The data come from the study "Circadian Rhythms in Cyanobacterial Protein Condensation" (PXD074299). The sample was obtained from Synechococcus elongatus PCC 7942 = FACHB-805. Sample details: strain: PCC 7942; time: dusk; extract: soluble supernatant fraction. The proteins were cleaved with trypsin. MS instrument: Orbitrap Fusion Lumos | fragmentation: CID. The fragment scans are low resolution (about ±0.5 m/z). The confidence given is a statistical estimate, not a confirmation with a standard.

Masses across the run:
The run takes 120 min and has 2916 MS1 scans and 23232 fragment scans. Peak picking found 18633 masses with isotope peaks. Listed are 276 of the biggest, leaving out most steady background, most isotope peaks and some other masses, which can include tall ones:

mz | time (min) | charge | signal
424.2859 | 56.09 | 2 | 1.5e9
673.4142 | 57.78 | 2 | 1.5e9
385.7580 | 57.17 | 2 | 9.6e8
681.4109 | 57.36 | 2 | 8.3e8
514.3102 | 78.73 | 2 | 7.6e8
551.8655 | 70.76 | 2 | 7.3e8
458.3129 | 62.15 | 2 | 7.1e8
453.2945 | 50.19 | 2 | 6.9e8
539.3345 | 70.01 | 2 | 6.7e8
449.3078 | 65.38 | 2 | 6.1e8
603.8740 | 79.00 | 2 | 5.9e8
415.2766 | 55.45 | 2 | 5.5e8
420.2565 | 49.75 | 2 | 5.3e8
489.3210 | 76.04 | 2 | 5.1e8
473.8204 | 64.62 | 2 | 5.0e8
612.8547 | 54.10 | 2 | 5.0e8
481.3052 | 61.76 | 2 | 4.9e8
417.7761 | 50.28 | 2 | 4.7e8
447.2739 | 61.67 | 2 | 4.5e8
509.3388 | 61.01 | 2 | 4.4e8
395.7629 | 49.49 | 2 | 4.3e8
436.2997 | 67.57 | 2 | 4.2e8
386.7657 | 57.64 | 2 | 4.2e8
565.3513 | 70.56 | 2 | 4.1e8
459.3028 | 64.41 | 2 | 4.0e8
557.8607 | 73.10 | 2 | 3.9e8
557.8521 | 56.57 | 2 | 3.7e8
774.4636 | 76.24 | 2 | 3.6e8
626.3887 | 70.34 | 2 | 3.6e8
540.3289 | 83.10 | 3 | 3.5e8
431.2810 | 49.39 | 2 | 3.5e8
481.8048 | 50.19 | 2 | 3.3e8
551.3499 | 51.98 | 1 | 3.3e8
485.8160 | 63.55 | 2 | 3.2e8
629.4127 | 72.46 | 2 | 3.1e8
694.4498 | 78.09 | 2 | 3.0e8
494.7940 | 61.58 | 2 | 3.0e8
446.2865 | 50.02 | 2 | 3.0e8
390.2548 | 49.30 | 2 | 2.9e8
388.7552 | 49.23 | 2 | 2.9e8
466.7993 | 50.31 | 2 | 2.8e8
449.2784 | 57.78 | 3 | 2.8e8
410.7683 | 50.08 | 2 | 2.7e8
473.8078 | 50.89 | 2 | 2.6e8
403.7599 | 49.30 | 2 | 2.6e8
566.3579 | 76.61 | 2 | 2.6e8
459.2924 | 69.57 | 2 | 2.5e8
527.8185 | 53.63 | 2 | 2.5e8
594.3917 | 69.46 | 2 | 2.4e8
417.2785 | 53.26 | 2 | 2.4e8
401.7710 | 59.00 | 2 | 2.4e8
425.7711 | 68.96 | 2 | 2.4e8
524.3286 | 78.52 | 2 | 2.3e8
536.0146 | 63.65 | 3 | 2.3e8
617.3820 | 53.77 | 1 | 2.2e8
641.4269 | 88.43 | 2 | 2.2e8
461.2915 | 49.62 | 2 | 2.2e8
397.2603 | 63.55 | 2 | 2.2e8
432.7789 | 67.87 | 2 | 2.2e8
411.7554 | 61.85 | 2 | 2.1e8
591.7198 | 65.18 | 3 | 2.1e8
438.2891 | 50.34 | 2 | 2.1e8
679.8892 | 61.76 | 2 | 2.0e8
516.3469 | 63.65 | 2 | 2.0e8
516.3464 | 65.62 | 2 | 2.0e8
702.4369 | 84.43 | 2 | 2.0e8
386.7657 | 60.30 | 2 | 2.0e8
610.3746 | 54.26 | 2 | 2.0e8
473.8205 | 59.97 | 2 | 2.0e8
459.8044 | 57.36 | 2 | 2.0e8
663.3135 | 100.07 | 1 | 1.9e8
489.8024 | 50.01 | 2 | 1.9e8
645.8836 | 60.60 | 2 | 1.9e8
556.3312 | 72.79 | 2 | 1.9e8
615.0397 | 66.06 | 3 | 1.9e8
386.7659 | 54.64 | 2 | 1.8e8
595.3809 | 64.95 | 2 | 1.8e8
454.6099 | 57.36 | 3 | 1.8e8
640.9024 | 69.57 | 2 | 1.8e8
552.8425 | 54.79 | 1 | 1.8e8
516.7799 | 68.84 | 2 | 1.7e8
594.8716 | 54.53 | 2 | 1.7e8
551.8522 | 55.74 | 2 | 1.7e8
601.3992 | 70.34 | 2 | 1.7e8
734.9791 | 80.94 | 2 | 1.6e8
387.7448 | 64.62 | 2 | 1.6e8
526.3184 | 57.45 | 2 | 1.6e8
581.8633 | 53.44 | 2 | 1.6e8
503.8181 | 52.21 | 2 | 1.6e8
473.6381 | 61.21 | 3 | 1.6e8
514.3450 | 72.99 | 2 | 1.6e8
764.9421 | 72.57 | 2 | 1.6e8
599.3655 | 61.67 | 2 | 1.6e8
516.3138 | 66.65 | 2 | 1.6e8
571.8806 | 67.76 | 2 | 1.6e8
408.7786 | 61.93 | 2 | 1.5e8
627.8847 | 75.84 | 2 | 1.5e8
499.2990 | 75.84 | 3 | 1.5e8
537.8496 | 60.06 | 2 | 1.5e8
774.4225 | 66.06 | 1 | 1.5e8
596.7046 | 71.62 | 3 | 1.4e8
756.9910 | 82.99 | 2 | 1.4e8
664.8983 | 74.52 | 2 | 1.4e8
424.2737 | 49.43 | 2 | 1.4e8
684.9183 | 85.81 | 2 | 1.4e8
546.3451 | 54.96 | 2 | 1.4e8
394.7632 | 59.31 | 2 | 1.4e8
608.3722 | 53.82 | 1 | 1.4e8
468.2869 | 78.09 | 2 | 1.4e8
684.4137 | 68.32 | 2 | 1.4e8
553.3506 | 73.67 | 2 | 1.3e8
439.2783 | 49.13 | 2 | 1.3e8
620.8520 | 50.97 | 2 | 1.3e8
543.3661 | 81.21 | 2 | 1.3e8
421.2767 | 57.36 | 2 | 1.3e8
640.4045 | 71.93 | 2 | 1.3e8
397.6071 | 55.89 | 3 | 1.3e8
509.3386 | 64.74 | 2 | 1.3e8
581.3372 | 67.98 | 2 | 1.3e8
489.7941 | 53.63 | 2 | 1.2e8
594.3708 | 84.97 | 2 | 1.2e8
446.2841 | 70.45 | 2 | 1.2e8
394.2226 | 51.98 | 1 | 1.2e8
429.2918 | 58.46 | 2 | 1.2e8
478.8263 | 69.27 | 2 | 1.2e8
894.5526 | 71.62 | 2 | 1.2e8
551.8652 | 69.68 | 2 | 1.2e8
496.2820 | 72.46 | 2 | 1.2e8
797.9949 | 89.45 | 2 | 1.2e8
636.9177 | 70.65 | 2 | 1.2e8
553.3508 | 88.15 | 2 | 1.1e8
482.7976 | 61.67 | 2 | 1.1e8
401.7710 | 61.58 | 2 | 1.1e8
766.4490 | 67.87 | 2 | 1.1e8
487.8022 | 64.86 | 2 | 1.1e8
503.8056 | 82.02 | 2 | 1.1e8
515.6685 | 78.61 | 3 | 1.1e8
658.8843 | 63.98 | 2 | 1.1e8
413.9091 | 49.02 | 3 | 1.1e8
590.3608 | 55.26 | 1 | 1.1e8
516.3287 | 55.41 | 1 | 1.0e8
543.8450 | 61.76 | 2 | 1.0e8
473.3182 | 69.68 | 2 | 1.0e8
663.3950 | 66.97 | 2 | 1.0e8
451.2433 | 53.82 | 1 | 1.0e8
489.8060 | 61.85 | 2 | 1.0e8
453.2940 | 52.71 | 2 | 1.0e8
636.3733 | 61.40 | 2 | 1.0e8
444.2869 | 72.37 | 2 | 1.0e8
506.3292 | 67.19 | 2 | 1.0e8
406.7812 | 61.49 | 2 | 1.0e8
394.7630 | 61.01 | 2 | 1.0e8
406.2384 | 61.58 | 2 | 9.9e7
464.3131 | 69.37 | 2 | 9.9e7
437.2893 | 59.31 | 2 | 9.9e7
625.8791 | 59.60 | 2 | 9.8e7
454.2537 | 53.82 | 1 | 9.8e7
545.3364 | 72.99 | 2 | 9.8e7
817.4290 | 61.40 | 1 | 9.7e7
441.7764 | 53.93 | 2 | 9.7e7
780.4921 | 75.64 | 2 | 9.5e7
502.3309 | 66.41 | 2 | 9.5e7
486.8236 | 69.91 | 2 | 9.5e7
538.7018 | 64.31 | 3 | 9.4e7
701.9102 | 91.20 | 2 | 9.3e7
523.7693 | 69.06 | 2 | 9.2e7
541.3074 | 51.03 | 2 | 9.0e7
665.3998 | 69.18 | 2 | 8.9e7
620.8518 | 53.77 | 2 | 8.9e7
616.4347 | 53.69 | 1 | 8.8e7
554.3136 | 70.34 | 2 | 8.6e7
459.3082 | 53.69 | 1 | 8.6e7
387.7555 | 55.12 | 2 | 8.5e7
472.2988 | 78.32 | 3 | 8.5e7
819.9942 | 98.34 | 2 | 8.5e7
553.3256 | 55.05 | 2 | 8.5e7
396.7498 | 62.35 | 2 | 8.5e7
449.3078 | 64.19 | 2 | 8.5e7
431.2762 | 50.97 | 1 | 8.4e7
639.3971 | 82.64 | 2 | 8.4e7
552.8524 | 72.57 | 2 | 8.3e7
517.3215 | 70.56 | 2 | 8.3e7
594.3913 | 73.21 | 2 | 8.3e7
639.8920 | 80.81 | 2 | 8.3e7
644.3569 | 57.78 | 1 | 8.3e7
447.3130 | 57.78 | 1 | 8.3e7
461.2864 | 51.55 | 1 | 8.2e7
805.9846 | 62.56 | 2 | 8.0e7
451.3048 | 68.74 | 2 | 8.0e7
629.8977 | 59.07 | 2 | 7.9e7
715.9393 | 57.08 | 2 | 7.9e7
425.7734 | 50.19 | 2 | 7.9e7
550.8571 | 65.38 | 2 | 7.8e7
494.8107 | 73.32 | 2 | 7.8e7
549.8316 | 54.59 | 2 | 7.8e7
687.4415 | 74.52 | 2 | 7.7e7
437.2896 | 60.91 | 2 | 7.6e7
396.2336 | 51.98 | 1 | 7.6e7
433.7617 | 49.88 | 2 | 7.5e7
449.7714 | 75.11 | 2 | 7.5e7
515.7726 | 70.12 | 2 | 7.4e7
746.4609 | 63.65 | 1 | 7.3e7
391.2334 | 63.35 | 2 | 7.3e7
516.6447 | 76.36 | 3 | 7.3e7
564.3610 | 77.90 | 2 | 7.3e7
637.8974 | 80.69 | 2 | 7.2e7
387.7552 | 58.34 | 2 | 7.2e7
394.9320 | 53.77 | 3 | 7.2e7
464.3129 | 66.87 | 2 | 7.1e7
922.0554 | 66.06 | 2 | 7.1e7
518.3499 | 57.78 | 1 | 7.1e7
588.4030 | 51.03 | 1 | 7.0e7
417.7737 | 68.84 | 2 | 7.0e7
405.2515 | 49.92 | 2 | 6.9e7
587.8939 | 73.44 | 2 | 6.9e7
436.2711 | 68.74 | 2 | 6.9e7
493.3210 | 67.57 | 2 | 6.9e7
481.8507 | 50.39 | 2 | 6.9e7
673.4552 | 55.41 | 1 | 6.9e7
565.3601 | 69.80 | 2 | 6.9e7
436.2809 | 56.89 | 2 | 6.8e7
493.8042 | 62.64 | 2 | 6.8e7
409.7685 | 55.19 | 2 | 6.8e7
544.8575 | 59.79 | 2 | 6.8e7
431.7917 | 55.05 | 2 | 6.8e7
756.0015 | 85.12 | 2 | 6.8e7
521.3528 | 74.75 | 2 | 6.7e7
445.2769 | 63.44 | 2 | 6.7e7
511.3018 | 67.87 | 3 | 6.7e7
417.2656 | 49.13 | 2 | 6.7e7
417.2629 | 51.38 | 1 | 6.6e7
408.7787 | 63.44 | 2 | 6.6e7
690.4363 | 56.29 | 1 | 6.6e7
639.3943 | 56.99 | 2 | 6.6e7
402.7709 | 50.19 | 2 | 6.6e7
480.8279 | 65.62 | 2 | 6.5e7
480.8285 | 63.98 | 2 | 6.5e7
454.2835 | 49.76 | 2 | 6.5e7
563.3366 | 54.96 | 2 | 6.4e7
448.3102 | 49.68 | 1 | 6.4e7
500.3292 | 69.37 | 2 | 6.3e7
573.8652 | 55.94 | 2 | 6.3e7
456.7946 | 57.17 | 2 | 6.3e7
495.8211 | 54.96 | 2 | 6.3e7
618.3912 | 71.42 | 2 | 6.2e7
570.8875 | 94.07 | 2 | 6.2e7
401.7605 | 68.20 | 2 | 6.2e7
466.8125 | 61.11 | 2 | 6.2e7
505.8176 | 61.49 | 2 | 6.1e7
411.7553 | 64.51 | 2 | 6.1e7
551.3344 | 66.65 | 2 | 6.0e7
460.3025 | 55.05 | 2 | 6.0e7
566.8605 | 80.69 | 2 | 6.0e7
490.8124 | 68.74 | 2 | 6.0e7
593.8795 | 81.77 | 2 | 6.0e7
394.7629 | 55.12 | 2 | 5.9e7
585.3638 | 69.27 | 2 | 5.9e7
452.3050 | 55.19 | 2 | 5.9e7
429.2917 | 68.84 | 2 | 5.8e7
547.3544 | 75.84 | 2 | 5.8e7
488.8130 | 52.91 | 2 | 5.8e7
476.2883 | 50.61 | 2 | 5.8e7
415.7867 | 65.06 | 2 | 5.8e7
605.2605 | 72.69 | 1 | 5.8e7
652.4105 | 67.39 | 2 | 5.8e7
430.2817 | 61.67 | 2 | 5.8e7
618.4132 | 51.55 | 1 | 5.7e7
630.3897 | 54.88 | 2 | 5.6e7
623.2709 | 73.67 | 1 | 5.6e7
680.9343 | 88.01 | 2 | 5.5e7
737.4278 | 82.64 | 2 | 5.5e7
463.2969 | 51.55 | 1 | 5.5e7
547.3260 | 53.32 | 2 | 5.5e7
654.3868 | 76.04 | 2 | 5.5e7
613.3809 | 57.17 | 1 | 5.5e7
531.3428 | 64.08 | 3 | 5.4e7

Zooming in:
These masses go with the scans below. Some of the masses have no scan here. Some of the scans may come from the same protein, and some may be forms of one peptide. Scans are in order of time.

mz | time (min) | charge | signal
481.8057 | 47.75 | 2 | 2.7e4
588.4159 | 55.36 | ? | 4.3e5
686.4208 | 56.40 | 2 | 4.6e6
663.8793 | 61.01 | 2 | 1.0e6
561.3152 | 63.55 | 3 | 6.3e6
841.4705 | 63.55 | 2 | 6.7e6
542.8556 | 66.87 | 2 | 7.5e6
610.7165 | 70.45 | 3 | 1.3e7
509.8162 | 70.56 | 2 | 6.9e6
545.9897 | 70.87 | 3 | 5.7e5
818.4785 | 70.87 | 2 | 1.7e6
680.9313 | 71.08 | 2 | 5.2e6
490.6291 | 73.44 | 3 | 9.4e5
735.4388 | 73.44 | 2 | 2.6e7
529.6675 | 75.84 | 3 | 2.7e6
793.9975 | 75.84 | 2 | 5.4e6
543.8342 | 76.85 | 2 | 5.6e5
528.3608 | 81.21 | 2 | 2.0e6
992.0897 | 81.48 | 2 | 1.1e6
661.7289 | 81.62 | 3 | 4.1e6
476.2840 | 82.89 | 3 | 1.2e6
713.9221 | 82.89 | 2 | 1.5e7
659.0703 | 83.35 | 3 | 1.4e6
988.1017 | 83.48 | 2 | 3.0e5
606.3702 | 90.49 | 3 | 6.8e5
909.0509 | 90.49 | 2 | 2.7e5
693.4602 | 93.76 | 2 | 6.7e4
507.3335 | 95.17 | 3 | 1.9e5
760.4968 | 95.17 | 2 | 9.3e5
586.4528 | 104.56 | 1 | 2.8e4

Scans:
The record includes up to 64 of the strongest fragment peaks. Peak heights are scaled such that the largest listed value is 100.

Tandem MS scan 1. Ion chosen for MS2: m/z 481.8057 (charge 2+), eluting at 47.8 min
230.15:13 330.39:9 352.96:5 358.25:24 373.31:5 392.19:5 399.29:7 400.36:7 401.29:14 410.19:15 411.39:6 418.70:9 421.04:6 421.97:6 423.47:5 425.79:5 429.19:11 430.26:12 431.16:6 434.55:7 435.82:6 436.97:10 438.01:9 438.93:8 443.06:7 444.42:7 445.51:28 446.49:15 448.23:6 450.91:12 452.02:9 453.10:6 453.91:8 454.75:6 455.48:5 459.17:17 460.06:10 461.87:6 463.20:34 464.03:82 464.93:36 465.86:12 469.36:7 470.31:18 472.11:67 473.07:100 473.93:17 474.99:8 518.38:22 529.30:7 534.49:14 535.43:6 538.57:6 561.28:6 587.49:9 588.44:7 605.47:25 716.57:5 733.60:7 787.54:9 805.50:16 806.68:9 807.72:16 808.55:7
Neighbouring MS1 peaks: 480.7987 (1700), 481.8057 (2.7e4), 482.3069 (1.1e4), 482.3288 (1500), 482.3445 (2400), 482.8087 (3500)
Top hit: none found

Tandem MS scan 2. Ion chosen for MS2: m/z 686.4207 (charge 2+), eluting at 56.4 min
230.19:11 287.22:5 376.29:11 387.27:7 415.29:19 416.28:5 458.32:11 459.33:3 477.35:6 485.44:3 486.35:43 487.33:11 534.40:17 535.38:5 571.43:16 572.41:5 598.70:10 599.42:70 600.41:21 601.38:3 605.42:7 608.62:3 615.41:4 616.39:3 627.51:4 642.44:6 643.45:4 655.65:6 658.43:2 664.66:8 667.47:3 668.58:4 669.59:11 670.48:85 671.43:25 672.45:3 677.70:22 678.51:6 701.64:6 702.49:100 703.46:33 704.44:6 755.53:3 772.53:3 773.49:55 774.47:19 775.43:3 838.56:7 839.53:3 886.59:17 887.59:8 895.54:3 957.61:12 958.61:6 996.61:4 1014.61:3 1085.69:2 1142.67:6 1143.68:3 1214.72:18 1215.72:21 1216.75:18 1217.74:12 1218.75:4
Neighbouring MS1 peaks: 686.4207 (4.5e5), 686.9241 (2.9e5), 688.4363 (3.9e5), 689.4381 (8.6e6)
Top hit: (tmt)-GQAIAPAGTK(tmt)
ID confidence: 99%
From: Methylthioribose-1-phosphate isomerase (mtnA, Q31LP7)
Peak labels:
| m/z | ion |
|---|---|
| 376.29 | y1 |
| 477.35 | y2 |
| 534.40 | y3 |
| 605.42 | y4 |
| 702.49 | y5 |
| 773.49 | y6 |
| 886.59 | y7 |
| 957.61 | y8 |
| 1085.69 | y9 |
| 287.22 | b1 |
| 415.29 | b2 |
| 486.35 | b3 |
| 599.42 | b4 |
| 670.48 | b5 |
| 838.56 | b7 |
| 895.54 | b8 |
| 996.61 | b9 |
| 755.53 | y6-H2O |
| 458.32 | a3 |
| 571.43 | a4 |
| 642.44 | a5 |
| 677.70 | prec-H2O++ |
| 416.28 | b2 M+1 |
| 487.33 | b3 M+1 |
| 535.38 | y3 M+1 |
| 600.41 | b4 M+1 |
| 671.43 | b5 M+1 |
| 703.46 | y5 M+1 |
| 774.47 | y6 M+1 |
| 839.53 | b7 M+1 |
| 887.59 | y7 M+1 |
| 958.61 | y8 M+1 |

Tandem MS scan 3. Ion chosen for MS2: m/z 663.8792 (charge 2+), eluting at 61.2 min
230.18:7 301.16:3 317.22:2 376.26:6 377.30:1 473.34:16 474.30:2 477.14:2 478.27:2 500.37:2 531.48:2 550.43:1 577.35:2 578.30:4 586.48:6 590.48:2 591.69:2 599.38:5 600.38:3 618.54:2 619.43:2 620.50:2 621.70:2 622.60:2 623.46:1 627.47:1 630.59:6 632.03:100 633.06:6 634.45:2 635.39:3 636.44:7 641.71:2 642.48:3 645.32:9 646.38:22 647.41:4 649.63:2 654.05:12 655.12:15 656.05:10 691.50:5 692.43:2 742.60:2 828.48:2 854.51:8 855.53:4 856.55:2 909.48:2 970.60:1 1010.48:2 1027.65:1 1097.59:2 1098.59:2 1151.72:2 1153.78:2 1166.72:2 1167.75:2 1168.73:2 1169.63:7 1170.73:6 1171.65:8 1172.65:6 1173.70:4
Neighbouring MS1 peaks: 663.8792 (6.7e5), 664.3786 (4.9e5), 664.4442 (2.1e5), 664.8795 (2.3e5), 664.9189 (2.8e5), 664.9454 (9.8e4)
Top hit: (tmt)-STC(cam)IYPK(tmt)
ID confidence: 90%
From: GDP-L-fucose synthase (fcl, Q31MI9)
Peak labels:
| m/z | ion |
|---|---|
| 376.26 | y1 |
| 473.34 | y2 |
| 636.44 | y3 |
| 578.30 | b3 |
| 691.50 | b4 |
| 854.51 | b5 |
| 655.12 | prec-H2O++ |
| 377.30 | y1 M+1 |
| 474.30 | y2 M+1 |
| 692.43 | b4 M+1 |
| 855.53 | b5 M+1 |

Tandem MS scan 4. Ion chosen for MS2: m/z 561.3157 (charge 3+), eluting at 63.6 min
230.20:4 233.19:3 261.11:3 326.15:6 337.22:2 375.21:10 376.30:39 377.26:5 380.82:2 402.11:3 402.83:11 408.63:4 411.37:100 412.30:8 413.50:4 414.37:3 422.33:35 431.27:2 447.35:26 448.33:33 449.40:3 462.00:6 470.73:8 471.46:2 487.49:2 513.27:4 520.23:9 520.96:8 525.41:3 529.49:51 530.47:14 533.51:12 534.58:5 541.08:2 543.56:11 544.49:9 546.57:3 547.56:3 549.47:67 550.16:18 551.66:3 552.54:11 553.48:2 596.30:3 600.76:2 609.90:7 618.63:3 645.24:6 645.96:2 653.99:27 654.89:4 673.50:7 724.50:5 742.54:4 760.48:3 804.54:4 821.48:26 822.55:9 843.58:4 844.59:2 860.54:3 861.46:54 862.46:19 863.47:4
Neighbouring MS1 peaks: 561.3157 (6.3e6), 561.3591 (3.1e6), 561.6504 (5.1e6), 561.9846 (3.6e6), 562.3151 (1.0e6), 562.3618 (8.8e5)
Top hit: (tmt)-IVAC(cam)STPYNAK(tmt)
ID confidence: 99%
From: Pyruvate/2-oxoglutarate dehydrogenase complex dehydrogenase (E1) component (Synpcc7942_0143, Q31RZ4)
Peak labels:
| m/z | ion |
|---|---|
| 376.30 | y1 |
| 447.35 | y2 |
| 724.50 | y4 |
| 821.48 | y5 |
| 411.37 | y5++ |
| 513.27 | b3 |
| 673.50 | b4 |
| 760.48 | b5 |
| 861.46 | b6 |
| 653.99 | b10++ |
| 422.33 | b6-H2O++ |
| 552.54 | b8-H2O++ |
| 377.26 | y1 M+1 |
| 822.55 | y5 M+1 |
| 862.46 | b6 M+1 |

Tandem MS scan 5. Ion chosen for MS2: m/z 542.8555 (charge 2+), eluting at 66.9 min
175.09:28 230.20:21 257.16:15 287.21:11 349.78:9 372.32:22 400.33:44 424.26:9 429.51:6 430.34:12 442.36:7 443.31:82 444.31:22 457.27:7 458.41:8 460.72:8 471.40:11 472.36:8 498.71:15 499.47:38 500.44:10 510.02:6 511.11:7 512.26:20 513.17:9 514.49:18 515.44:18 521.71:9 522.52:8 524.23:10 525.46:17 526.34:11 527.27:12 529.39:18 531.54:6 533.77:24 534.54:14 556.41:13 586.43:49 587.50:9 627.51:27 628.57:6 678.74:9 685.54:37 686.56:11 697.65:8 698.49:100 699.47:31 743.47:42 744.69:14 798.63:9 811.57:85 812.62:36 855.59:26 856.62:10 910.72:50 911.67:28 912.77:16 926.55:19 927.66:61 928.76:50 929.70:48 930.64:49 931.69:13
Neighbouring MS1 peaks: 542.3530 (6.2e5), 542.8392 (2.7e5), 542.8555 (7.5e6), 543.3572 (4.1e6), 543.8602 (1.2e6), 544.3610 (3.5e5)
Top hit: (tmt)-GLVGAAIVR
ID confidence: 99%
From: GDP-L-fucose synthase (fcl, Q31MI9)
Peak labels:
| m/z | ion |
|---|---|
| 175.09 | y1 |
| 458.41 | y4 |
| 529.39 | y5 |
| 586.43 | y6 |
| 685.54 | y7 |
| 798.63 | y8 |
| 287.21 | b1 |
| 400.33 | b2 |
| 499.47 | b3 |
| 556.41 | b4 |
| 627.51 | b5 |
| 698.49 | b6 |
| 811.57 | b7 |
| 910.72 | b8 |
| 372.32 | a2 |
| 471.40 | a3 |
| 533.77 | prec-H2O++ |
| 500.44 | b3 M+1 |
| 587.50 | y6 M+1 |
| 628.57 | b5 M+1 |
| 686.56 | y7 M+1 |
| 699.47 | b6 M+1 |
| 812.62 | b7 M+1 |
| 911.67 | b8 M+1 |

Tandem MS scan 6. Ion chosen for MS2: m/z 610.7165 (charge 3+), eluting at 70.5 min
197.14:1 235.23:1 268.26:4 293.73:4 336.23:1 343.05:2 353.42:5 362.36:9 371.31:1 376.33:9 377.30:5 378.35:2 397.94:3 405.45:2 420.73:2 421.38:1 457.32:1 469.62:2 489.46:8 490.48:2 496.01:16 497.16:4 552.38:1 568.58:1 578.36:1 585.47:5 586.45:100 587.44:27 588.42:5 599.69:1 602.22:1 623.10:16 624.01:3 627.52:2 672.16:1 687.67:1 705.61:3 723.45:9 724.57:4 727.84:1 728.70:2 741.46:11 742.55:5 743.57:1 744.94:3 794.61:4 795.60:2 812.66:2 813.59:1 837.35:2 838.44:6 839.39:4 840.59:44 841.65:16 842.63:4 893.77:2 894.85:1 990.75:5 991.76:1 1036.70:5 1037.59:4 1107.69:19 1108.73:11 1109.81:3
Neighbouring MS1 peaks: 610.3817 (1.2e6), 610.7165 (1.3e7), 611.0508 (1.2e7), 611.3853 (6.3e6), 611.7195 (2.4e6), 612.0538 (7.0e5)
Top hit: (tmt)-LNGLGGVPVAHPLK(tmt)
ID confidence: 99%
From: DNA protection during starvation protein (dps, Q55024)
Peak labels:
| m/z | ion |
|---|---|
| 376.33 | y1 |
| 489.46 | y2 |
| 586.45 | y3 |
| 293.73 | y3++ |
| 362.36 | y4++ |
| 794.61 | y5 |
| 397.94 | y5++ |
| 990.75 | y7 |
| 496.01 | y7++ |
| 741.46 | b6 |
| 840.59 | b7 |
| 420.73 | b7++ |
| 1036.70 | b9 |
| 1107.69 | b10 |
| 623.10 | b11++ |
| 705.61 | y4-H2O |
| 723.45 | y4 or b6-H2O |
| 490.48 | y2 M+1 |
| 587.44 | y3 M+1 |
| 742.55 | b6 M+1 |
| 795.60 | y5 M+1 |
| 841.65 | b7 M+1 |
| 991.76 | y7 M+1 |
| 1108.73 | b10 M+1 |

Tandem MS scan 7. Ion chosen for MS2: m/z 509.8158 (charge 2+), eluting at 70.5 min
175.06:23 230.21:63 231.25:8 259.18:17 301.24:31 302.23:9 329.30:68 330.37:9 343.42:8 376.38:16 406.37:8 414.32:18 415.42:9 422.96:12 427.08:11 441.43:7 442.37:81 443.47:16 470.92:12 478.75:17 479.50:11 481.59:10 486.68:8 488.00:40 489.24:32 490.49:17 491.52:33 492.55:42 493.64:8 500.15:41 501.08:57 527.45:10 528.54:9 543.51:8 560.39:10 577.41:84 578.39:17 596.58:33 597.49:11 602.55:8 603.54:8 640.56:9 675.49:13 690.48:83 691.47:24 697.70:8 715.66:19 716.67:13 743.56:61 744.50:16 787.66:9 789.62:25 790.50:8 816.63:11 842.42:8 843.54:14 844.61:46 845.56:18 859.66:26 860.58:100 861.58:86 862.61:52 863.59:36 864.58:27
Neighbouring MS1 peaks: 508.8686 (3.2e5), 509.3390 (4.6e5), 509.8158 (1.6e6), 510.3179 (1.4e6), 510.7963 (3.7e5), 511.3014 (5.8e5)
Top hit: (tmt)-VLPGFTR
ID confidence: 55%
From: Cyclic nucleotide-binding domain (cNMP-BD) protein (Synpcc7942_0131, Q31S06), if the peptide is right
Peak labels:
| m/z | ion |
|---|---|
| 175.06 | y1 |
| 577.41 | y5 |
| 690.48 | y6 |
| 329.30 | b1 |
| 442.37 | b2 |
| 596.58 | b4 |
| 743.56 | b5 |
| 844.61 | b6 |
| 259.18 | y2-NH3 |
| 406.37 | y3-NH3 |
| 560.39 | y5-NH3 |
| 301.24 | a1 |
| 414.32 | a2 |
| 816.63 | a6 |
| 501.08 | prec-H2O++ |
| 443.47 | b2 M+1 |
| 578.39 | y5 M+1 |
| 597.49 | b4 M+1 |
| 691.47 | y6 M+1 |
| 744.50 | b5 M+1 |
| 845.56 | b6 M+1 |

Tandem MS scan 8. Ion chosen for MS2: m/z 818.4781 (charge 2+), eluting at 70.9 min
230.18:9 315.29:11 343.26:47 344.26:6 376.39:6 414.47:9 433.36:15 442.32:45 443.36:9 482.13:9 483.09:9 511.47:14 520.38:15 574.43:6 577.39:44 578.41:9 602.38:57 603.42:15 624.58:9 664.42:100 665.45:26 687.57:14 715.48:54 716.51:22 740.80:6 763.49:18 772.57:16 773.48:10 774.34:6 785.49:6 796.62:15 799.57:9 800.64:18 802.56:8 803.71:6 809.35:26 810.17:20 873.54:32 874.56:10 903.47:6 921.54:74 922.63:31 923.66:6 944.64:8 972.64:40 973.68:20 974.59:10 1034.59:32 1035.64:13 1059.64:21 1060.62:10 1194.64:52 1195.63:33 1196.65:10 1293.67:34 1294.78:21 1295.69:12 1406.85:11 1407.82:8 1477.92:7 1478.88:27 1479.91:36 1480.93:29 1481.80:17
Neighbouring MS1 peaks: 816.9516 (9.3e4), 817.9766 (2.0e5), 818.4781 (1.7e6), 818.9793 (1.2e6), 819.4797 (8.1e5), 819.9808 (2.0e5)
Top hit: (tmt)-LVC(cam)ITGVSGSGK(tmt)
ID confidence: 99%
From: UvrABC system protein A (uvrA, Q31PZ0)
Peak labels:
| m/z | ion |
|---|---|
| 376.39 | y1 |
| 433.36 | y2 |
| 520.38 | y3 |
| 577.39 | y4 |
| 664.42 | y5 |
| 763.49 | y6 |
| 921.54 | y8 |
| 1034.59 | y9 |
| 1194.64 | y10 |
| 1293.67 | y11 |
| 343.26 | b1 |
| 442.32 | b2 |
| 602.38 | b3 |
| 715.48 | b4 |
| 873.54 | b6 |
| 972.64 | b7 |
| 1059.64 | b8 |
| 802.56 | y7-H2O |
| 903.47 | y8-H2O |
| 315.29 | a1 |
| 414.47 | a2 |
| 574.43 | a3 |
| 687.57 | a4 |
| 944.64 | a7 |
| 809.35 | prec-H2O++ |
| 443.36 | b2 M+1 |
| 578.41 | y4 M+1 |
| 603.42 | b3 M+1 |
| 665.45 | y5 M+1 |
| 716.51 | b4 M+1 |
| 874.56 | b6 M+1 |
| 922.63 | y8 M+1 |
| 973.68 | b7 M+1 |
| 1035.64 | y9 M+1 |
| 1060.62 | b8 M+1 |
| 1195.63 | y10 M+1 |
| 1294.78 | y11 M+1 |

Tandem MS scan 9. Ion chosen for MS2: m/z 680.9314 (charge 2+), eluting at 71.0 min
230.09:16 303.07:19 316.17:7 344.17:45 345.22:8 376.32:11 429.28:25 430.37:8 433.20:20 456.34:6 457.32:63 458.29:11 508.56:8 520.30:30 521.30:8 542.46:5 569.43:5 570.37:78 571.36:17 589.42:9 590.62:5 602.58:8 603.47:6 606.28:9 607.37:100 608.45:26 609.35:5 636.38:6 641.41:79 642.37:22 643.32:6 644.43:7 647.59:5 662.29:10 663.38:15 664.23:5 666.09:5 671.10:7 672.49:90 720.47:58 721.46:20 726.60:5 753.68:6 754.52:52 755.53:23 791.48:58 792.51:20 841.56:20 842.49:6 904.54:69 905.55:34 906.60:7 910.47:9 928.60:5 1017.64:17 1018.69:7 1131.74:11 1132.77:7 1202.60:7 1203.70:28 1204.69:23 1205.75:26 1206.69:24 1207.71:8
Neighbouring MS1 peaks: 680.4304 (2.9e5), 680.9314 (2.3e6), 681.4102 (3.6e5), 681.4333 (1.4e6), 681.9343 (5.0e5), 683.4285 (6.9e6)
Top hit: (tmt)-NILAISSGK(tmt)
ID confidence: 99%
From: Iron-sulfur cluster carrier protein (Synpcc7942_1105, Q31P84)
Peak labels:
| m/z | ion |
|---|---|
| 376.32 | y1 |
| 433.20 | y2 |
| 520.30 | y3 |
| 607.37 | y4 |
| 720.47 | y5 |
| 791.48 | y6 |
| 904.54 | y7 |
| 1017.64 | y8 |
| 344.17 | b1 |
| 457.32 | b2 |
| 570.37 | b3 |
| 641.41 | b4 |
| 754.52 | b5 |
| 841.56 | b6 |
| 928.60 | b7 |
| 589.42 | y4-H2O |
| 910.47 | b7-H2O |
| 316.17 | a1 |
| 429.28 | a2 |
| 542.46 | a3 |
| 726.60 | a5 |
| 458.29 | b2 M+1 |
| 521.30 | y3 M+1 |
| 571.36 | b3 M+1 |
| 608.45 | y4 M+1 |
| 642.37 | b4 M+1 |
| 721.46 | y5 M+1 |
| 755.53 | b5 M+1 |
| 792.51 | y6 M+1 |
| 842.49 | b6 M+1 |
| 905.55 | y7 M+1 |
| 1018.69 | y8 M+1 |

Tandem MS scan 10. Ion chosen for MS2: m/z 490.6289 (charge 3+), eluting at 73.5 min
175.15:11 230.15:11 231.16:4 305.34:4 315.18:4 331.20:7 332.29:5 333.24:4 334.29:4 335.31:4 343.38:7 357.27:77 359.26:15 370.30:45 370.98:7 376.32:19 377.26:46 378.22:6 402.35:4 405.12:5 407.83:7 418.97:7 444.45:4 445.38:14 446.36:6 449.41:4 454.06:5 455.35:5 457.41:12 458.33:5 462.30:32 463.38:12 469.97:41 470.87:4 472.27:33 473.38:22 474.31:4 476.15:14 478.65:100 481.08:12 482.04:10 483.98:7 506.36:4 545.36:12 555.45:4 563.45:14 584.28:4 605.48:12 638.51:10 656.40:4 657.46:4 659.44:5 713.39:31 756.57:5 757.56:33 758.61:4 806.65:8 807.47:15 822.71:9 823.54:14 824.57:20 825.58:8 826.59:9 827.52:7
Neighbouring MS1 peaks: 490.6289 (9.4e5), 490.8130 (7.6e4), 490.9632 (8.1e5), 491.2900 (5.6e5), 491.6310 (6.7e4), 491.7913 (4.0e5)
Top hit: (tmt)-LVLTTPAC(cam)PLR
ID confidence: 95%
From: Iron-sulfur cluster carrier protein (Synpcc7942_1105, Q31P84)
Peak labels:
| m/z | ion |
|---|---|
| 175.15 | y1 |
| 545.36 | y4 |
| 713.39 | y6 |
| 357.27 | y6++ |
| 407.83 | y7++ |
| 343.38 | b1 |
| 555.45 | b3 |
| 656.40 | b4 |
| 757.56 | b5 |
| 638.51 | b4-H2O |
| 370.30 | b5-H2O++ |
| 758.61 | b5 M+1 |

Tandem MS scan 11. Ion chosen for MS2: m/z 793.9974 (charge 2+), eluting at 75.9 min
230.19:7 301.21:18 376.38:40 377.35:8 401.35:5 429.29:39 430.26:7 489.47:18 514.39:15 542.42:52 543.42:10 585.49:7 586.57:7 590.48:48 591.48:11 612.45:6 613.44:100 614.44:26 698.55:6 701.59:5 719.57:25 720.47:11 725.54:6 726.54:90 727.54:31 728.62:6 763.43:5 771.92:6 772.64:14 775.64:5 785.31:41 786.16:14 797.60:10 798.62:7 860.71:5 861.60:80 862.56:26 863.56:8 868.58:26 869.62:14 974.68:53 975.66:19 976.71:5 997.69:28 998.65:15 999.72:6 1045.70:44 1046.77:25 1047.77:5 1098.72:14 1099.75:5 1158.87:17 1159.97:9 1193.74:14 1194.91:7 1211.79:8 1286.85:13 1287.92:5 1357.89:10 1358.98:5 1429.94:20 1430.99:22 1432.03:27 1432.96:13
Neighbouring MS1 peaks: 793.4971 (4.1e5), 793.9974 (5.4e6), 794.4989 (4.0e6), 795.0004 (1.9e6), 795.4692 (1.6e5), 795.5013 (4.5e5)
Top hit: (tmt)-AQLAIAAETLK(tmt)
ID confidence: 99%
From: Methylthioribose-1-phosphate isomerase (mtnA, Q31LP7)
Peak labels:
| m/z | ion |
|---|---|
| 376.38 | y1 |
| 489.47 | y2 |
| 590.48 | y3 |
| 719.57 | y4 |
| 861.60 | y6 |
| 974.68 | y7 |
| 1045.70 | y8 |
| 1158.87 | y9 |
| 1286.85 | y10 |
| 301.21 | b1 |
| 429.29 | b2 |
| 542.42 | b3 |
| 613.44 | b4 |
| 726.54 | b5 |
| 797.60 | b6 |
| 868.58 | b7 |
| 997.69 | b8 |
| 1098.72 | b9 |
| 1211.79 | b10 |
| 701.59 | y4-H2O |
| 772.64 | y5-H2O |
| 1193.74 | b10-H2O |
| 401.35 | a2 |
| 514.39 | a3 |
| 585.49 | a4 |
| 698.55 | a5 |
| 785.31 | prec-H2O++ |
| 377.35 | y1 M+1 |
| 430.26 | b2 M+1 |
| 543.42 | b3 M+1 |
| 591.48 | y3 M+1 |
| 614.44 | b4 M+1 |
| 720.47 | y4 M+1 |
| 727.54 | b5 M+1 |
| 862.56 | y6 M+1 |
| 869.62 | b7 M+1 |
| 975.66 | y7 M+1 |
| 998.65 | b8 M+1 |
| 1046.77 | y8 M+1 |
| 1099.75 | b9 M+1 |
| 1159.97 | y9 M+1 |
| 1287.92 | y10 M+1 |

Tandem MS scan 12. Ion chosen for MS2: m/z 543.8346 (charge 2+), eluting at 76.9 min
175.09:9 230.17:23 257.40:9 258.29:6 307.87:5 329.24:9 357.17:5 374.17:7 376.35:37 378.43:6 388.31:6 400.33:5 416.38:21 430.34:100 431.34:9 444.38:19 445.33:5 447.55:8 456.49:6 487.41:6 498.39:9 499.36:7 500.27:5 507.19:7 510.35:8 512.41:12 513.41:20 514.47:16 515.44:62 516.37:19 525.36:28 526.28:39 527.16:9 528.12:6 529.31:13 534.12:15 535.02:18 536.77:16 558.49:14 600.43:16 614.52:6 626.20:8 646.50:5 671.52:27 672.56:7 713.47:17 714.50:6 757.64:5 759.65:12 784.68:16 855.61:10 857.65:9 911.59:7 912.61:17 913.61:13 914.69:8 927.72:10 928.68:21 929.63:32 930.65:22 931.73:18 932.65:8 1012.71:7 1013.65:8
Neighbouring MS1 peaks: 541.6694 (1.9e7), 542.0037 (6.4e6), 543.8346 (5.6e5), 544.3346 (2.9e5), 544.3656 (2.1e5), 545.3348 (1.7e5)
Top hit: (tmt)-WLAIAAGR
ID confidence: 99%
From: Ribonuclease II (Synpcc7942_1546, Q31MZ3)
Peak labels:
| m/z | ion |
|---|---|
| 175.09 | y1 |
| 374.17 | y4 |
| 487.41 | y5 |
| 558.49 | y6 |
| 671.52 | y7 |
| 416.38 | b1 |
| 529.31 | b2 |
| 600.43 | b3 |
| 713.47 | b4 |
| 784.68 | b5 |
| 855.61 | b6 |
| 912.61 | b7 |
| 357.17 | y4-NH3 |
| 388.31 | a1 |
| 535.02 | prec-H2O++ |
| 672.56 | y7 M+1 |
| 714.50 | b4 M+1 |

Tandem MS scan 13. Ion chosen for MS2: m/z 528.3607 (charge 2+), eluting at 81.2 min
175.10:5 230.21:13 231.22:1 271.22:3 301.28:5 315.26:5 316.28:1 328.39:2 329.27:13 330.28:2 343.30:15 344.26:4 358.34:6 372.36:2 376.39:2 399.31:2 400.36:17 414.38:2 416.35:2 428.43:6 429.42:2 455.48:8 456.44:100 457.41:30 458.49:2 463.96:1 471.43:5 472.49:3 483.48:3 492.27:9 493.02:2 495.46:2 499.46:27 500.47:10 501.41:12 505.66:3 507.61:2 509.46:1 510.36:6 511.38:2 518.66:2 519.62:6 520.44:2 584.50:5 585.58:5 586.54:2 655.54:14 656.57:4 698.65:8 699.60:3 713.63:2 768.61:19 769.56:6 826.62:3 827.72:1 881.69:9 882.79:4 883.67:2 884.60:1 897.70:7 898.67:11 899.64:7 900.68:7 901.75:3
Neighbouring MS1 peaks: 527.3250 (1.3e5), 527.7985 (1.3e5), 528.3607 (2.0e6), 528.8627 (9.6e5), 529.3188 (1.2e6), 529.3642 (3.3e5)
Top hit: (tmt)-QLLAILR
ID confidence: 99%
From: Ribonuclease II (Synpcc7942_1546, Q31MZ3)
Peak labels:
| m/z | ion |
|---|---|
| 175.10 | y1 |
| 698.65 | y6 |
| 358.34 | b1 |
| 471.43 | b2 |
| 584.50 | b3 |
| 655.54 | b4 |
| 768.61 | b5 |
| 881.69 | b6 |
| 271.22 | y2-NH3 |
| 455.48 | y4-NH3 |
| 519.62 | prec-H2O++ |
| 656.57 | b4 M+1 |
| 699.60 | y6 M+1 |
| 769.56 | b5 M+1 |
| 882.79 | b6 M+1 |

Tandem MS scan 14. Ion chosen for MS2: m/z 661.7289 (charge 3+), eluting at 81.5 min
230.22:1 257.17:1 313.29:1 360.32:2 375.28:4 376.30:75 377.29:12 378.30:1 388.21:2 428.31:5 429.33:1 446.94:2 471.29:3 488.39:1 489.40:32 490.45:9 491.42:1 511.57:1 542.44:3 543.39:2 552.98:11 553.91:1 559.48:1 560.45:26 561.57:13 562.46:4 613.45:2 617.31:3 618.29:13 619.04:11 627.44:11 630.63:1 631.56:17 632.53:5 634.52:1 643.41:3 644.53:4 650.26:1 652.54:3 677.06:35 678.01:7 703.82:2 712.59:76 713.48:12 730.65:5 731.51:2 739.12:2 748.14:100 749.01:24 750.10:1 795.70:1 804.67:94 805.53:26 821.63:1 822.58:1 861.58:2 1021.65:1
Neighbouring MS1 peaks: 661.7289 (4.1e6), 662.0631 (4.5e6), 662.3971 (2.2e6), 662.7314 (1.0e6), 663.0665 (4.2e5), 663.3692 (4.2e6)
Top hit: (tmt)-VVPPAQAETMVAALK(tmt)
ID confidence: 99%
From: Probable peptidase (Synpcc7942_2053, Q31LI6)
Peak labels:
| m/z | ion |
|---|---|
| 376.30 | y1 |
| 489.40 | y2 |
| 560.45 | y3 |
| 631.56 | y4 |
| 730.65 | y5 |
| 428.31 | b2 |
| 446.94 | b7++ |
| 1021.65 | b8 |
| 627.44 | b10++ |
| 677.06 | b11++ |
| 712.59 | b12++ |
| 748.14 | b13++ |
| 804.67 | b14++ |
| 471.29 | y2-H2O |
| 542.44 | y3-H2O |
| 613.45 | y4-H2O |
| 552.98 | b9-H2O++ |
| 618.29 | b10-H2O++ |
| 377.29 | y1 M+1 |
| 429.33 | b2 M+1 |
| 490.45 | y2 M+1 |
| 561.57 | y3 M+1 |
| 632.53 | y4 M+1 |
| 731.51 | y5 M+1 |

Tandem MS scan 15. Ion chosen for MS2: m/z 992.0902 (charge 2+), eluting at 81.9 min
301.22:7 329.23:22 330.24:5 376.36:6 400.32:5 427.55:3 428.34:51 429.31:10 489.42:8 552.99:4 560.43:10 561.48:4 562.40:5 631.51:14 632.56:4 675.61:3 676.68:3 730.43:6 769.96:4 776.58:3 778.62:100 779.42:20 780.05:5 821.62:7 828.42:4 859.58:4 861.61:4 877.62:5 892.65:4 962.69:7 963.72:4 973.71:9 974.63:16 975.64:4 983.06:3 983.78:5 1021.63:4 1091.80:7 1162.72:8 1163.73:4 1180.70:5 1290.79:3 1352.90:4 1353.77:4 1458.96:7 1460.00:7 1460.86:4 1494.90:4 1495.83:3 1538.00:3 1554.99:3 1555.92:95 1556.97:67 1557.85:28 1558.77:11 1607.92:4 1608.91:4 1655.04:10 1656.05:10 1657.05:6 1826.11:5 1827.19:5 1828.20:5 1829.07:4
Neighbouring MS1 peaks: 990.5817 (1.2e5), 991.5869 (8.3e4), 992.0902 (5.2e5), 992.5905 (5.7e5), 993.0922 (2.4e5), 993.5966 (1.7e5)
Same neutral mass as scan 14, in a different charge state and at about the same time. The peaks in common include scan 14's b2, b8, y1, y2, y3 and y4.
Top hit: (tmt)-VVPPAQAETMVAALK(tmt)
ID confidence: 99%
From: Probable peptidase (Synpcc7942_2053, Q31LI6)
Peak labels:
| m/z | ion |
|---|---|
| 376.36 | y1 |
| 489.42 | y2 |
| 560.43 | y3 |
| 631.51 | y4 |
| 861.61 | y6 |
| 962.69 | y7 |
| 1091.80 | y8 |
| 1162.72 | y9 |
| 1290.79 | y10 |
| 1458.96 | y12 |
| 1555.92 | y13 |
| 778.62 | y13++ |
| 1655.04 | y14 |
| 329.23 | b1 |
| 428.34 | b2 |
| 821.62 | b6 |
| 892.65 | b7 |
| 1021.63 | b8 |
| 1352.90 | b11 |
| 1494.90 | b13 |
| 1607.92 | b14 |
| 1538.00 | y13-H2O |
| 675.61 | b5-H2O |
| 301.22 | a1 |
| 400.32 | a2 |
| 429.31 | b2 M+1 |
| 561.48 | y3 M+1 |
| 632.56 | y4 M+1 |
| 963.72 | y7 M+1 |
| 1163.73 | y9 M+1 |
| 1353.77 | b11 M+1 |
| 1460.00 | y12 M+1 |
| 1495.83 | b13 M+1 |
| 1556.97 | y13 M+1 |
| 1608.91 | b14 M+1 |
| 1656.05 | y14 M+1 |

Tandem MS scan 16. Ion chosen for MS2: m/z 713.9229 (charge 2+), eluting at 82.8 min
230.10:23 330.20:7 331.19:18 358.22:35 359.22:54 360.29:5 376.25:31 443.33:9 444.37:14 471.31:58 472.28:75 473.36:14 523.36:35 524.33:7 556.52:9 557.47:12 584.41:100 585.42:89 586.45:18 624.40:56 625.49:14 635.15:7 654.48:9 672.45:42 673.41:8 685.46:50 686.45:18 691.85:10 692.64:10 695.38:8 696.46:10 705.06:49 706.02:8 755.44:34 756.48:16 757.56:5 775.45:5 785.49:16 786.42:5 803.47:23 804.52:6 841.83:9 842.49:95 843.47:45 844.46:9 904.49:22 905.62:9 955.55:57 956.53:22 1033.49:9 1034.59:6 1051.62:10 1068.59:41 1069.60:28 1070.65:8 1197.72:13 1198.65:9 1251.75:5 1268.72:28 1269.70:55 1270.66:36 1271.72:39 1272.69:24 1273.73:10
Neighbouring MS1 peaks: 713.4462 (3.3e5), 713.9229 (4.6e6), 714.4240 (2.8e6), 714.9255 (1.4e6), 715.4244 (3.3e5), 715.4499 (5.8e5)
Top hit: (tmt)-ELLSMTFK(tmt)
ID confidence: 99%
From: histidine kinase (Synpcc7942_1014, Q31PH5)
Peak labels:
| m/z | ion |
|---|---|
| 376.25 | y1 |
| 523.36 | y2 |
| 624.40 | y3 |
| 755.44 | y4 |
| 842.49 | y5 |
| 955.55 | y6 |
| 1068.59 | y7 |
| 359.22 | b1 |
| 472.28 | b2 |
| 672.45 | b4 |
| 803.47 | b5 |
| 904.49 | b6 |
| 1051.62 | b7 |
| 358.22 | y1-H2O |
| 654.48 | b4-H2O |
| 785.49 | b5-H2O |
| 1033.49 | b7-H2O |
| 331.19 | a1 |
| 444.37 | a2 |
| 557.47 | a3 |
| 775.45 | a5 |
| 705.06 | prec-H2O++ |
| 360.29 | b1 M+1 |
| 473.36 | b2 M+1 |
| 524.33 | y2 M+1 |
| 625.49 | y3 M+1 |
| 673.41 | b4 M+1 |
| 756.48 | y4 M+1 |
| 786.42 | b5-H2O M+1 |
| 804.52 | b5 M+1 |
| 843.47 | y5 M+1 |
| 905.62 | b6 M+1 |
| 956.53 | y6 M+1 |
| 1069.60 | y7 M+1 |

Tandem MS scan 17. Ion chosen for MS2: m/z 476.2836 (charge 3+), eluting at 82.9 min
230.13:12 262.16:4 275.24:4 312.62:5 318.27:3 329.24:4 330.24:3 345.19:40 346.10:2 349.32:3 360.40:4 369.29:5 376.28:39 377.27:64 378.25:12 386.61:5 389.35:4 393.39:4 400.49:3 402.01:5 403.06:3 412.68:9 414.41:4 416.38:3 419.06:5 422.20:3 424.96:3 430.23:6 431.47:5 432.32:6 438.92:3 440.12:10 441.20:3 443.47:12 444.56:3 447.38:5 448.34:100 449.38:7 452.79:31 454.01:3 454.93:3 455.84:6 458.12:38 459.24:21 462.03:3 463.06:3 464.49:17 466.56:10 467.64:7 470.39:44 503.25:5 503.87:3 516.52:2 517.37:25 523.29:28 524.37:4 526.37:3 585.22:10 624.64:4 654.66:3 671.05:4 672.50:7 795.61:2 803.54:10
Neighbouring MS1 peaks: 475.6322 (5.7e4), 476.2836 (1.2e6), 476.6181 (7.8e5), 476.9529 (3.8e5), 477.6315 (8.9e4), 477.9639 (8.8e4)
The same neutral mass as scan 16, at another charge and at about the same time. The peaks in common include that scan's b4, b5, y1 and y2.
Top hit: (tmt)-ELLSMTFK(tmt)
ID confidence: 98%
From: histidine kinase (Synpcc7942_1014, Q31PH5)
Peak labels:
| m/z | ion |
|---|---|
| 376.28 | y1 |
| 523.29 | y2 |
| 585.22 | b3 |
| 672.50 | b4 |
| 803.54 | b5 |
| 452.79 | b6++ |
| 412.68 | y5-H2O++ |
| 517.37 | b7-H2O++ |
| 470.39 | prec-H2O+++ |
| 524.37 | y2 M+1 |

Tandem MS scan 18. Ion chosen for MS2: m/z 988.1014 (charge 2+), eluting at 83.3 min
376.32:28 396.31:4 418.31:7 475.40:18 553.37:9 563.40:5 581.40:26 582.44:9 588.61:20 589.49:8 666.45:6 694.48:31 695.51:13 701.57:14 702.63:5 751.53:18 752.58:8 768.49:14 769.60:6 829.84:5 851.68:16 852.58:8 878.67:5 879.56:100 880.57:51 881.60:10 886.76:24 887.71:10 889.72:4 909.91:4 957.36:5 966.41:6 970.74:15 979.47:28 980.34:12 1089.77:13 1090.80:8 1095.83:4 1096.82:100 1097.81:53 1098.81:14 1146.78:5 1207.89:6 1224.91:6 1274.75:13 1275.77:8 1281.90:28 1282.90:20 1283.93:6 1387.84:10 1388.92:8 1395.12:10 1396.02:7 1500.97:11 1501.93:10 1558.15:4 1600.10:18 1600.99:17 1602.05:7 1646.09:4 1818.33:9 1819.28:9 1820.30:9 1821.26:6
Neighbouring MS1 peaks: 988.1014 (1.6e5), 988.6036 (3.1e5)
Top hit: (tmt)-TSYLGQPLGQILVK(tmt)
ID confidence: 99%
From: Uncharacterized protein (Synpcc7942_2605, Q31JY4)
Peak labels:
| m/z | ion |
|---|---|
| 376.32 | y1 |
| 475.40 | y2 |
| 588.61 | y3 |
| 701.57 | y4 |
| 829.84 | y5 |
| 886.76 | y6 |
| 1096.82 | y8 |
| 1224.91 | y9 |
| 1281.90 | y10 |
| 1395.12 | y11 |
| 1558.15 | y12 |
| 418.31 | b2 |
| 581.40 | b3 |
| 694.48 | b4 |
| 751.53 | b5 |
| 879.56 | b6 |
| 1089.77 | b8 |
| 1146.78 | b9 |
| 1274.75 | b10 |
| 1387.84 | b11 |
| 1500.97 | b12 |
| 1600.10 | b13 |
| 1207.89 | y9-NH3 |
| 563.40 | b3-H2O |
| 553.37 | a3 |
| 666.45 | a4 |
| 851.68 | a6 |
| 979.47 | prec-H2O++ |
| 582.44 | b3 M+1 |
| 589.49 | y3 M+1 |
| 695.51 | b4 M+1 |
| 702.63 | y4 M+1 |
| 752.58 | b5 M+1 |
| 880.57 | b6 M+1 |
| 887.71 | y6 M+1 |
| 1090.80 | b8 M+1 |
| 1097.81 | y8 M+1 |
| 1275.77 | b10 M+1 |
| 1282.90 | y10 M+1 |
| 1388.92 | b11 M+1 |
| 1396.02 | y11 M+1 |
| 1501.93 | b12 M+1 |
| 1600.99 | b13 M+1 |

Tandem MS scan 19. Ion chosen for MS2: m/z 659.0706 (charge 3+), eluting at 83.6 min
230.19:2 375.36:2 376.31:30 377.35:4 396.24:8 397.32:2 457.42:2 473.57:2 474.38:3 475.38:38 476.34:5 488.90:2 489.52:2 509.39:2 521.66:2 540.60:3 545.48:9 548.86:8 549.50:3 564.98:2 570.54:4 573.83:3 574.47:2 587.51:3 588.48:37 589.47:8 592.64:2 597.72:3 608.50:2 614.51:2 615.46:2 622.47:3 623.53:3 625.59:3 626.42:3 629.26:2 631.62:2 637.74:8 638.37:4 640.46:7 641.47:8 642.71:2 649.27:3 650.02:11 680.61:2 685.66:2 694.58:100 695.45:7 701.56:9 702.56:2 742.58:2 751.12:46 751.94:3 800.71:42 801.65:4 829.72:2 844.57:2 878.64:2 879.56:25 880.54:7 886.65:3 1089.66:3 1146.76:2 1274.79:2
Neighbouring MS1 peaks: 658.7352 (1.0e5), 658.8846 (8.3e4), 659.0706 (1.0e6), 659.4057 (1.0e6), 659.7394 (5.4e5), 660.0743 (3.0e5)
Same neutral mass as scan 18, in a different charge state and at about the same time. The peaks in common include that scan's b8, b9, b10, y1, y2, y3, y4 and y6.
Top hit: (tmt)-TSYLGQPLGQILVK(tmt)
ID confidence: 99%
From: Uncharacterized protein (Synpcc7942_2605, Q31JY4)
Peak labels:
| m/z | ion |
|---|---|
| 376.31 | y1 |
| 475.38 | y2 |
| 588.48 | y3 |
| 701.56 | y4 |
| 886.65 | y6 |
| 548.86 | y8++ |
| 641.47 | y10++ |
| 879.56 | b6 |
| 488.90 | b7++ |
| 1089.66 | b8 |
| 545.48 | b8++ |
| 1146.76 | b9 |
| 573.83 | b9++ |
| 1274.79 | b10 |
| 637.74 | b10++ |
| 694.58 | b11++ |
| 751.12 | b12++ |
| 800.71 | b13++ |
| 457.42 | y2-H2O |
| 570.54 | y3-H2O |
| 377.35 | y1 M+1 |
| 476.34 | y2 M+1 |
| 589.47 | y3 M+1 |
| 702.56 | y4 M+1 |
| 880.54 | b6 M+1 |

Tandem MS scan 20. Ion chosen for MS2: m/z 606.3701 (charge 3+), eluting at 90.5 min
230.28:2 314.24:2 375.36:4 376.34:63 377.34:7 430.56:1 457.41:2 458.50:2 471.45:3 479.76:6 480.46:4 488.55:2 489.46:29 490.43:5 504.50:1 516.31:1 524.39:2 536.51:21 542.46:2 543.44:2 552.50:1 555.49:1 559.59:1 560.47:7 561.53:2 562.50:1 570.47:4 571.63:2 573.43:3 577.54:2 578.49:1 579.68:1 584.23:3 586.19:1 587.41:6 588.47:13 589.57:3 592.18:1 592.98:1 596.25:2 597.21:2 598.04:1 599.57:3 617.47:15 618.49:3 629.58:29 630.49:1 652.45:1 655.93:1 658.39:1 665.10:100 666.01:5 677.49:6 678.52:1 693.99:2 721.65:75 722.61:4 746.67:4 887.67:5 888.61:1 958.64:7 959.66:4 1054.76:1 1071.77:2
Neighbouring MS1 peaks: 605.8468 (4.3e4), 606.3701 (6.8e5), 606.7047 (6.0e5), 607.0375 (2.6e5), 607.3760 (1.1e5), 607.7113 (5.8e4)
Top hit: (tmt)-GINFP(ox)IALEGALK(tmt)
ID confidence: 50%
From: Glutamine--fructose-6-phosphate aminotransferase [isomerizing] (glmS, Q31QV3), if the peptide is right
Peak labels:
| m/z | ion |
|---|---|
| 376.34 | y1 |
| 489.46 | y2 |
| 560.47 | y3 |
| 617.47 | y4 |
| 746.67 | y5 |
| 887.67 | b6 |
| 958.64 | b7 |
| 479.76 | b7++ |
| 1071.77 | b8 |
| 536.51 | b8++ |
| 629.58 | b10++ |
| 665.10 | b11++ |
| 721.65 | b12++ |
| 599.57 | y4-H2O |
| 377.34 | y1 M+1 |
| 490.43 | y2 M+1 |
| 561.53 | y3 M+1 |
| 618.49 | y4 M+1 |
| 888.61 | b6 M+1 |
| 959.66 | b7 M+1 |

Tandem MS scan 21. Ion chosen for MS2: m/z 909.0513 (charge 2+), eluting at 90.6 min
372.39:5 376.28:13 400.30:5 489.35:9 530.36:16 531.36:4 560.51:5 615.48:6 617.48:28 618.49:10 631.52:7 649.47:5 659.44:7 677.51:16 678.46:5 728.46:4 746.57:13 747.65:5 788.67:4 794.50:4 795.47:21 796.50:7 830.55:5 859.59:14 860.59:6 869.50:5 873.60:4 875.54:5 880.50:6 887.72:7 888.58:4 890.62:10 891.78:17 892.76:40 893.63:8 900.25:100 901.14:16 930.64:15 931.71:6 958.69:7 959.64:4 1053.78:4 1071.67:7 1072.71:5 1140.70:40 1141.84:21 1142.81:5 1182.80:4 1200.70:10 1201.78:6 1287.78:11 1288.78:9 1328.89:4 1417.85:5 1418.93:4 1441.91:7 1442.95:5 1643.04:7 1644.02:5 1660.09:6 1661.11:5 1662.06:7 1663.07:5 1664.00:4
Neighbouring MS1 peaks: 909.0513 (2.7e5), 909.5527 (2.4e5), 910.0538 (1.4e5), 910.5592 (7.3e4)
Top hit: none found

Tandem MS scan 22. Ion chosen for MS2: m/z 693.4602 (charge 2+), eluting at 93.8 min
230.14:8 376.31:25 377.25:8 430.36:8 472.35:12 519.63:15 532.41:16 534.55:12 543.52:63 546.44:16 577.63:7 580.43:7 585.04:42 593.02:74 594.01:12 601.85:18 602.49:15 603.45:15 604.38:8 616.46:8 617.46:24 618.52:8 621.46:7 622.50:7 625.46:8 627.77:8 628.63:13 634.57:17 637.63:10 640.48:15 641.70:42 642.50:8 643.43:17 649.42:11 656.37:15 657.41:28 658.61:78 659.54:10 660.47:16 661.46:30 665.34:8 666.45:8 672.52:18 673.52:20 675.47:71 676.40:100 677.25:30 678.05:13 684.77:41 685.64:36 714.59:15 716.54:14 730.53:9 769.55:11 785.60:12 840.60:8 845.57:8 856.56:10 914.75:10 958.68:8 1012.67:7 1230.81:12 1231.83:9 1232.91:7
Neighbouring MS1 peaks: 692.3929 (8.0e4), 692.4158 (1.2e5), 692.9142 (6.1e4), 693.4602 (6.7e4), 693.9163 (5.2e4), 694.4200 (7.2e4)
Top hit: (tmt)-LEALIAGLK(tmt)
ID confidence: 90%
From: Glutamine--fructose-6-phosphate aminotransferase [isomerizing] (glmS, Q31QV3)
Peak labels:
| m/z | ion |
|---|---|
| 376.31 | y1 |
| 546.44 | y3 |
| 617.46 | y4 |
| 730.53 | y5 |
| 914.75 | y7 |
| 472.35 | b2 |
| 543.52 | b3 |
| 656.37 | b4 |
| 769.55 | b5 |
| 840.60 | b6 |
| 684.77 | prec-H2O++ |
| 377.25 | y1 M+1 |
| 618.52 | y4 M+1 |

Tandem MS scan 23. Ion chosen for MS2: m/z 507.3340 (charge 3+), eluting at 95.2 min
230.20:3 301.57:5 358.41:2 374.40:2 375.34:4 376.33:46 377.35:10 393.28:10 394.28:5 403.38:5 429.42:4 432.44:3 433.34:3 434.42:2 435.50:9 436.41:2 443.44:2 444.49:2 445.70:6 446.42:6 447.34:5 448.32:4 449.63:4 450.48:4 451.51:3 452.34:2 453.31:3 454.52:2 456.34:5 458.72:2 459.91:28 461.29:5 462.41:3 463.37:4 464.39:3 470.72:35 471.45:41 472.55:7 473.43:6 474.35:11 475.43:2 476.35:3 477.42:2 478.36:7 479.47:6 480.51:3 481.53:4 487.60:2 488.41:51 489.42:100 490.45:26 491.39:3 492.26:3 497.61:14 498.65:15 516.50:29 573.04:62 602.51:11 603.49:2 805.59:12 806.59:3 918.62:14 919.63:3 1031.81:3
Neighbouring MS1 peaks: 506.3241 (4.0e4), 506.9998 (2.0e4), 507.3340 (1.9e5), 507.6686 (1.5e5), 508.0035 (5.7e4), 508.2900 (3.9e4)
Top hit: (tmt)-YLLEGILLK(tmt)
ID confidence: 99%
From: DNA protection during starvation protein (dps, Q55024)
Peak labels:
| m/z | ion |
|---|---|
| 376.33 | y1 |
| 489.42 | y2 |
| 602.51 | y3 |
| 393.28 | b1 |
| 805.59 | b5 |
| 403.38 | b5++ |
| 918.62 | b6 |
| 459.91 | b6++ |
| 1031.81 | b7 |
| 516.50 | b7++ |
| 573.04 | b8++ |
| 471.45 | y2-H2O |
| 488.41 | b2-H2O |
| 478.36 | a2 |
| 377.35 | y1 M+1 |
| 472.55 | y2-H2O M+1 |
| 490.45 | y2 M+1 |
| 603.49 | y3 M+1 |
| 806.59 | b5 M+1 |
| 919.63 | b6 M+1 |

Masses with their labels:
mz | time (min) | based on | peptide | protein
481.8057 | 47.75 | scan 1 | unknown | -
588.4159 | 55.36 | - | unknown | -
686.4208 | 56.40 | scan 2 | (tmt)-GQAIAPAGTK(tmt) | mtnA
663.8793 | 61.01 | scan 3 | (tmt)-STC(cam)IYPK(tmt) | fcl
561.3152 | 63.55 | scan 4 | (tmt)-IVAC(cam)STPYNAK(tmt) | Pyruvate/2-oxoglutarate dehydrogenase complex dehydrogenase (E1) component (Q31RZ4)
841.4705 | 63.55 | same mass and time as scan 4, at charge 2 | (tmt)-IVAC(cam)STPYNAK(tmt) | Pyruvate/2-oxoglutarate dehydrogenase complex dehydrogenase (E1) component (Q31RZ4)
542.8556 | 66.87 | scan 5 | (tmt)-GLVGAAIVR | fcl
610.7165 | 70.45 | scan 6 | (tmt)-LNGLGGVPVAHPLK(tmt) | dps
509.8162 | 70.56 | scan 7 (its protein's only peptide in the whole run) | (tmt)-VLPGFTR (uncertain) | Cyclic nucleotide-binding domain (cNMP-BD) protein (Q31S06), if the peptide is right (rests on one peptide)
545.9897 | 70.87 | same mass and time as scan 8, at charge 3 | (tmt)-LVC(cam)ITGVSGSGK(tmt) | uvrA
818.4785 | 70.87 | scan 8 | (tmt)-LVC(cam)ITGVSGSGK(tmt) | uvrA
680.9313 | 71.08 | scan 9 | (tmt)-NILAISSGK(tmt) | Iron-sulfur cluster carrier protein (Q31P84)
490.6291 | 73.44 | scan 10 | (tmt)-LVLTTPAC(cam)PLR | Iron-sulfur cluster carrier protein (Q31P84)
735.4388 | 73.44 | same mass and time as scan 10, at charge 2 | (tmt)-LVLTTPAC(cam)PLR | Iron-sulfur cluster carrier protein (Q31P84)
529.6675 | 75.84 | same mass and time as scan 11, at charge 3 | (tmt)-AQLAIAAETLK(tmt) | mtnA
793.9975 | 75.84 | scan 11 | (tmt)-AQLAIAAETLK(tmt) | mtnA
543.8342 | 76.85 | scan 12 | (tmt)-WLAIAAGR | Ribonuclease II (Q31MZ3)
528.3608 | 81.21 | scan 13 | (tmt)-QLLAILR | Ribonuclease II (Q31MZ3)
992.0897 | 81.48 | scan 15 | (tmt)-VVPPAQAETMVAALK(tmt) | Probable peptidase (Q31LI6)
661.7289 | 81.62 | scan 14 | (tmt)-VVPPAQAETMVAALK(tmt) | Probable peptidase (Q31LI6)
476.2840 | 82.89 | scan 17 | (tmt)-ELLSMTFK(tmt) | histidine kinase (Q31PH5)
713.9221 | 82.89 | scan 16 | (tmt)-ELLSMTFK(tmt) | histidine kinase (Q31PH5)
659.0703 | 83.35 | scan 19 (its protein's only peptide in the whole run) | (tmt)-TSYLGQPLGQILVK(tmt) | Uncharacterized protein (Q31JY4) (rests on one peptide)
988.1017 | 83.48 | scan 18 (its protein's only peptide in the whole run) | (tmt)-TSYLGQPLGQILVK(tmt) | Uncharacterized protein (Q31JY4) (rests on one peptide)
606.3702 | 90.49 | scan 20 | (tmt)-GINFP(ox)IALEGALK(tmt) (uncertain) | glmS, if the peptide is right
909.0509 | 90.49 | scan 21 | unknown | -
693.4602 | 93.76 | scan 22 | (tmt)-LEALIAGLK(tmt) | glmS
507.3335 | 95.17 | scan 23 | (tmt)-YLLEGILLK(tmt) | dps
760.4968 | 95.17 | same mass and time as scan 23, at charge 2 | (tmt)-YLLEGILLK(tmt) | dps
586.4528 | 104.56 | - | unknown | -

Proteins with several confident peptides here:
- Scans 2 and 11: 2 peptides of Methylthioribose-1-phosphate isomerase (mtnA, Q31LP7). These scans cover residues 77-87 and 299-308 of its 348 residues.
- Scans 3 and 5: 2 peptides of GDP-L-fucose synthase (fcl, Q31MI9). These scans cover residues 14-22 and 108-114 of its 314 residues.
- Scans 6 and 23: 2 peptides of DNA protection during starvation protein (dps, Q55024). These scans cover residues 83-96 and 148-156 of its 176 residues.
- Scans 9 and 10: 2 peptides of Iron-sulfur cluster carrier protein (Synpcc7942_1105, Q31P84). These scans cover residues 44-54 and 99-107 of its 361 residues.
- Scans 12 and 13: 2 peptides of Ribonuclease II (Synpcc7942_1546, Q31MZ3). These scans cover residues 142-149 and 277-283 of its 465 residues.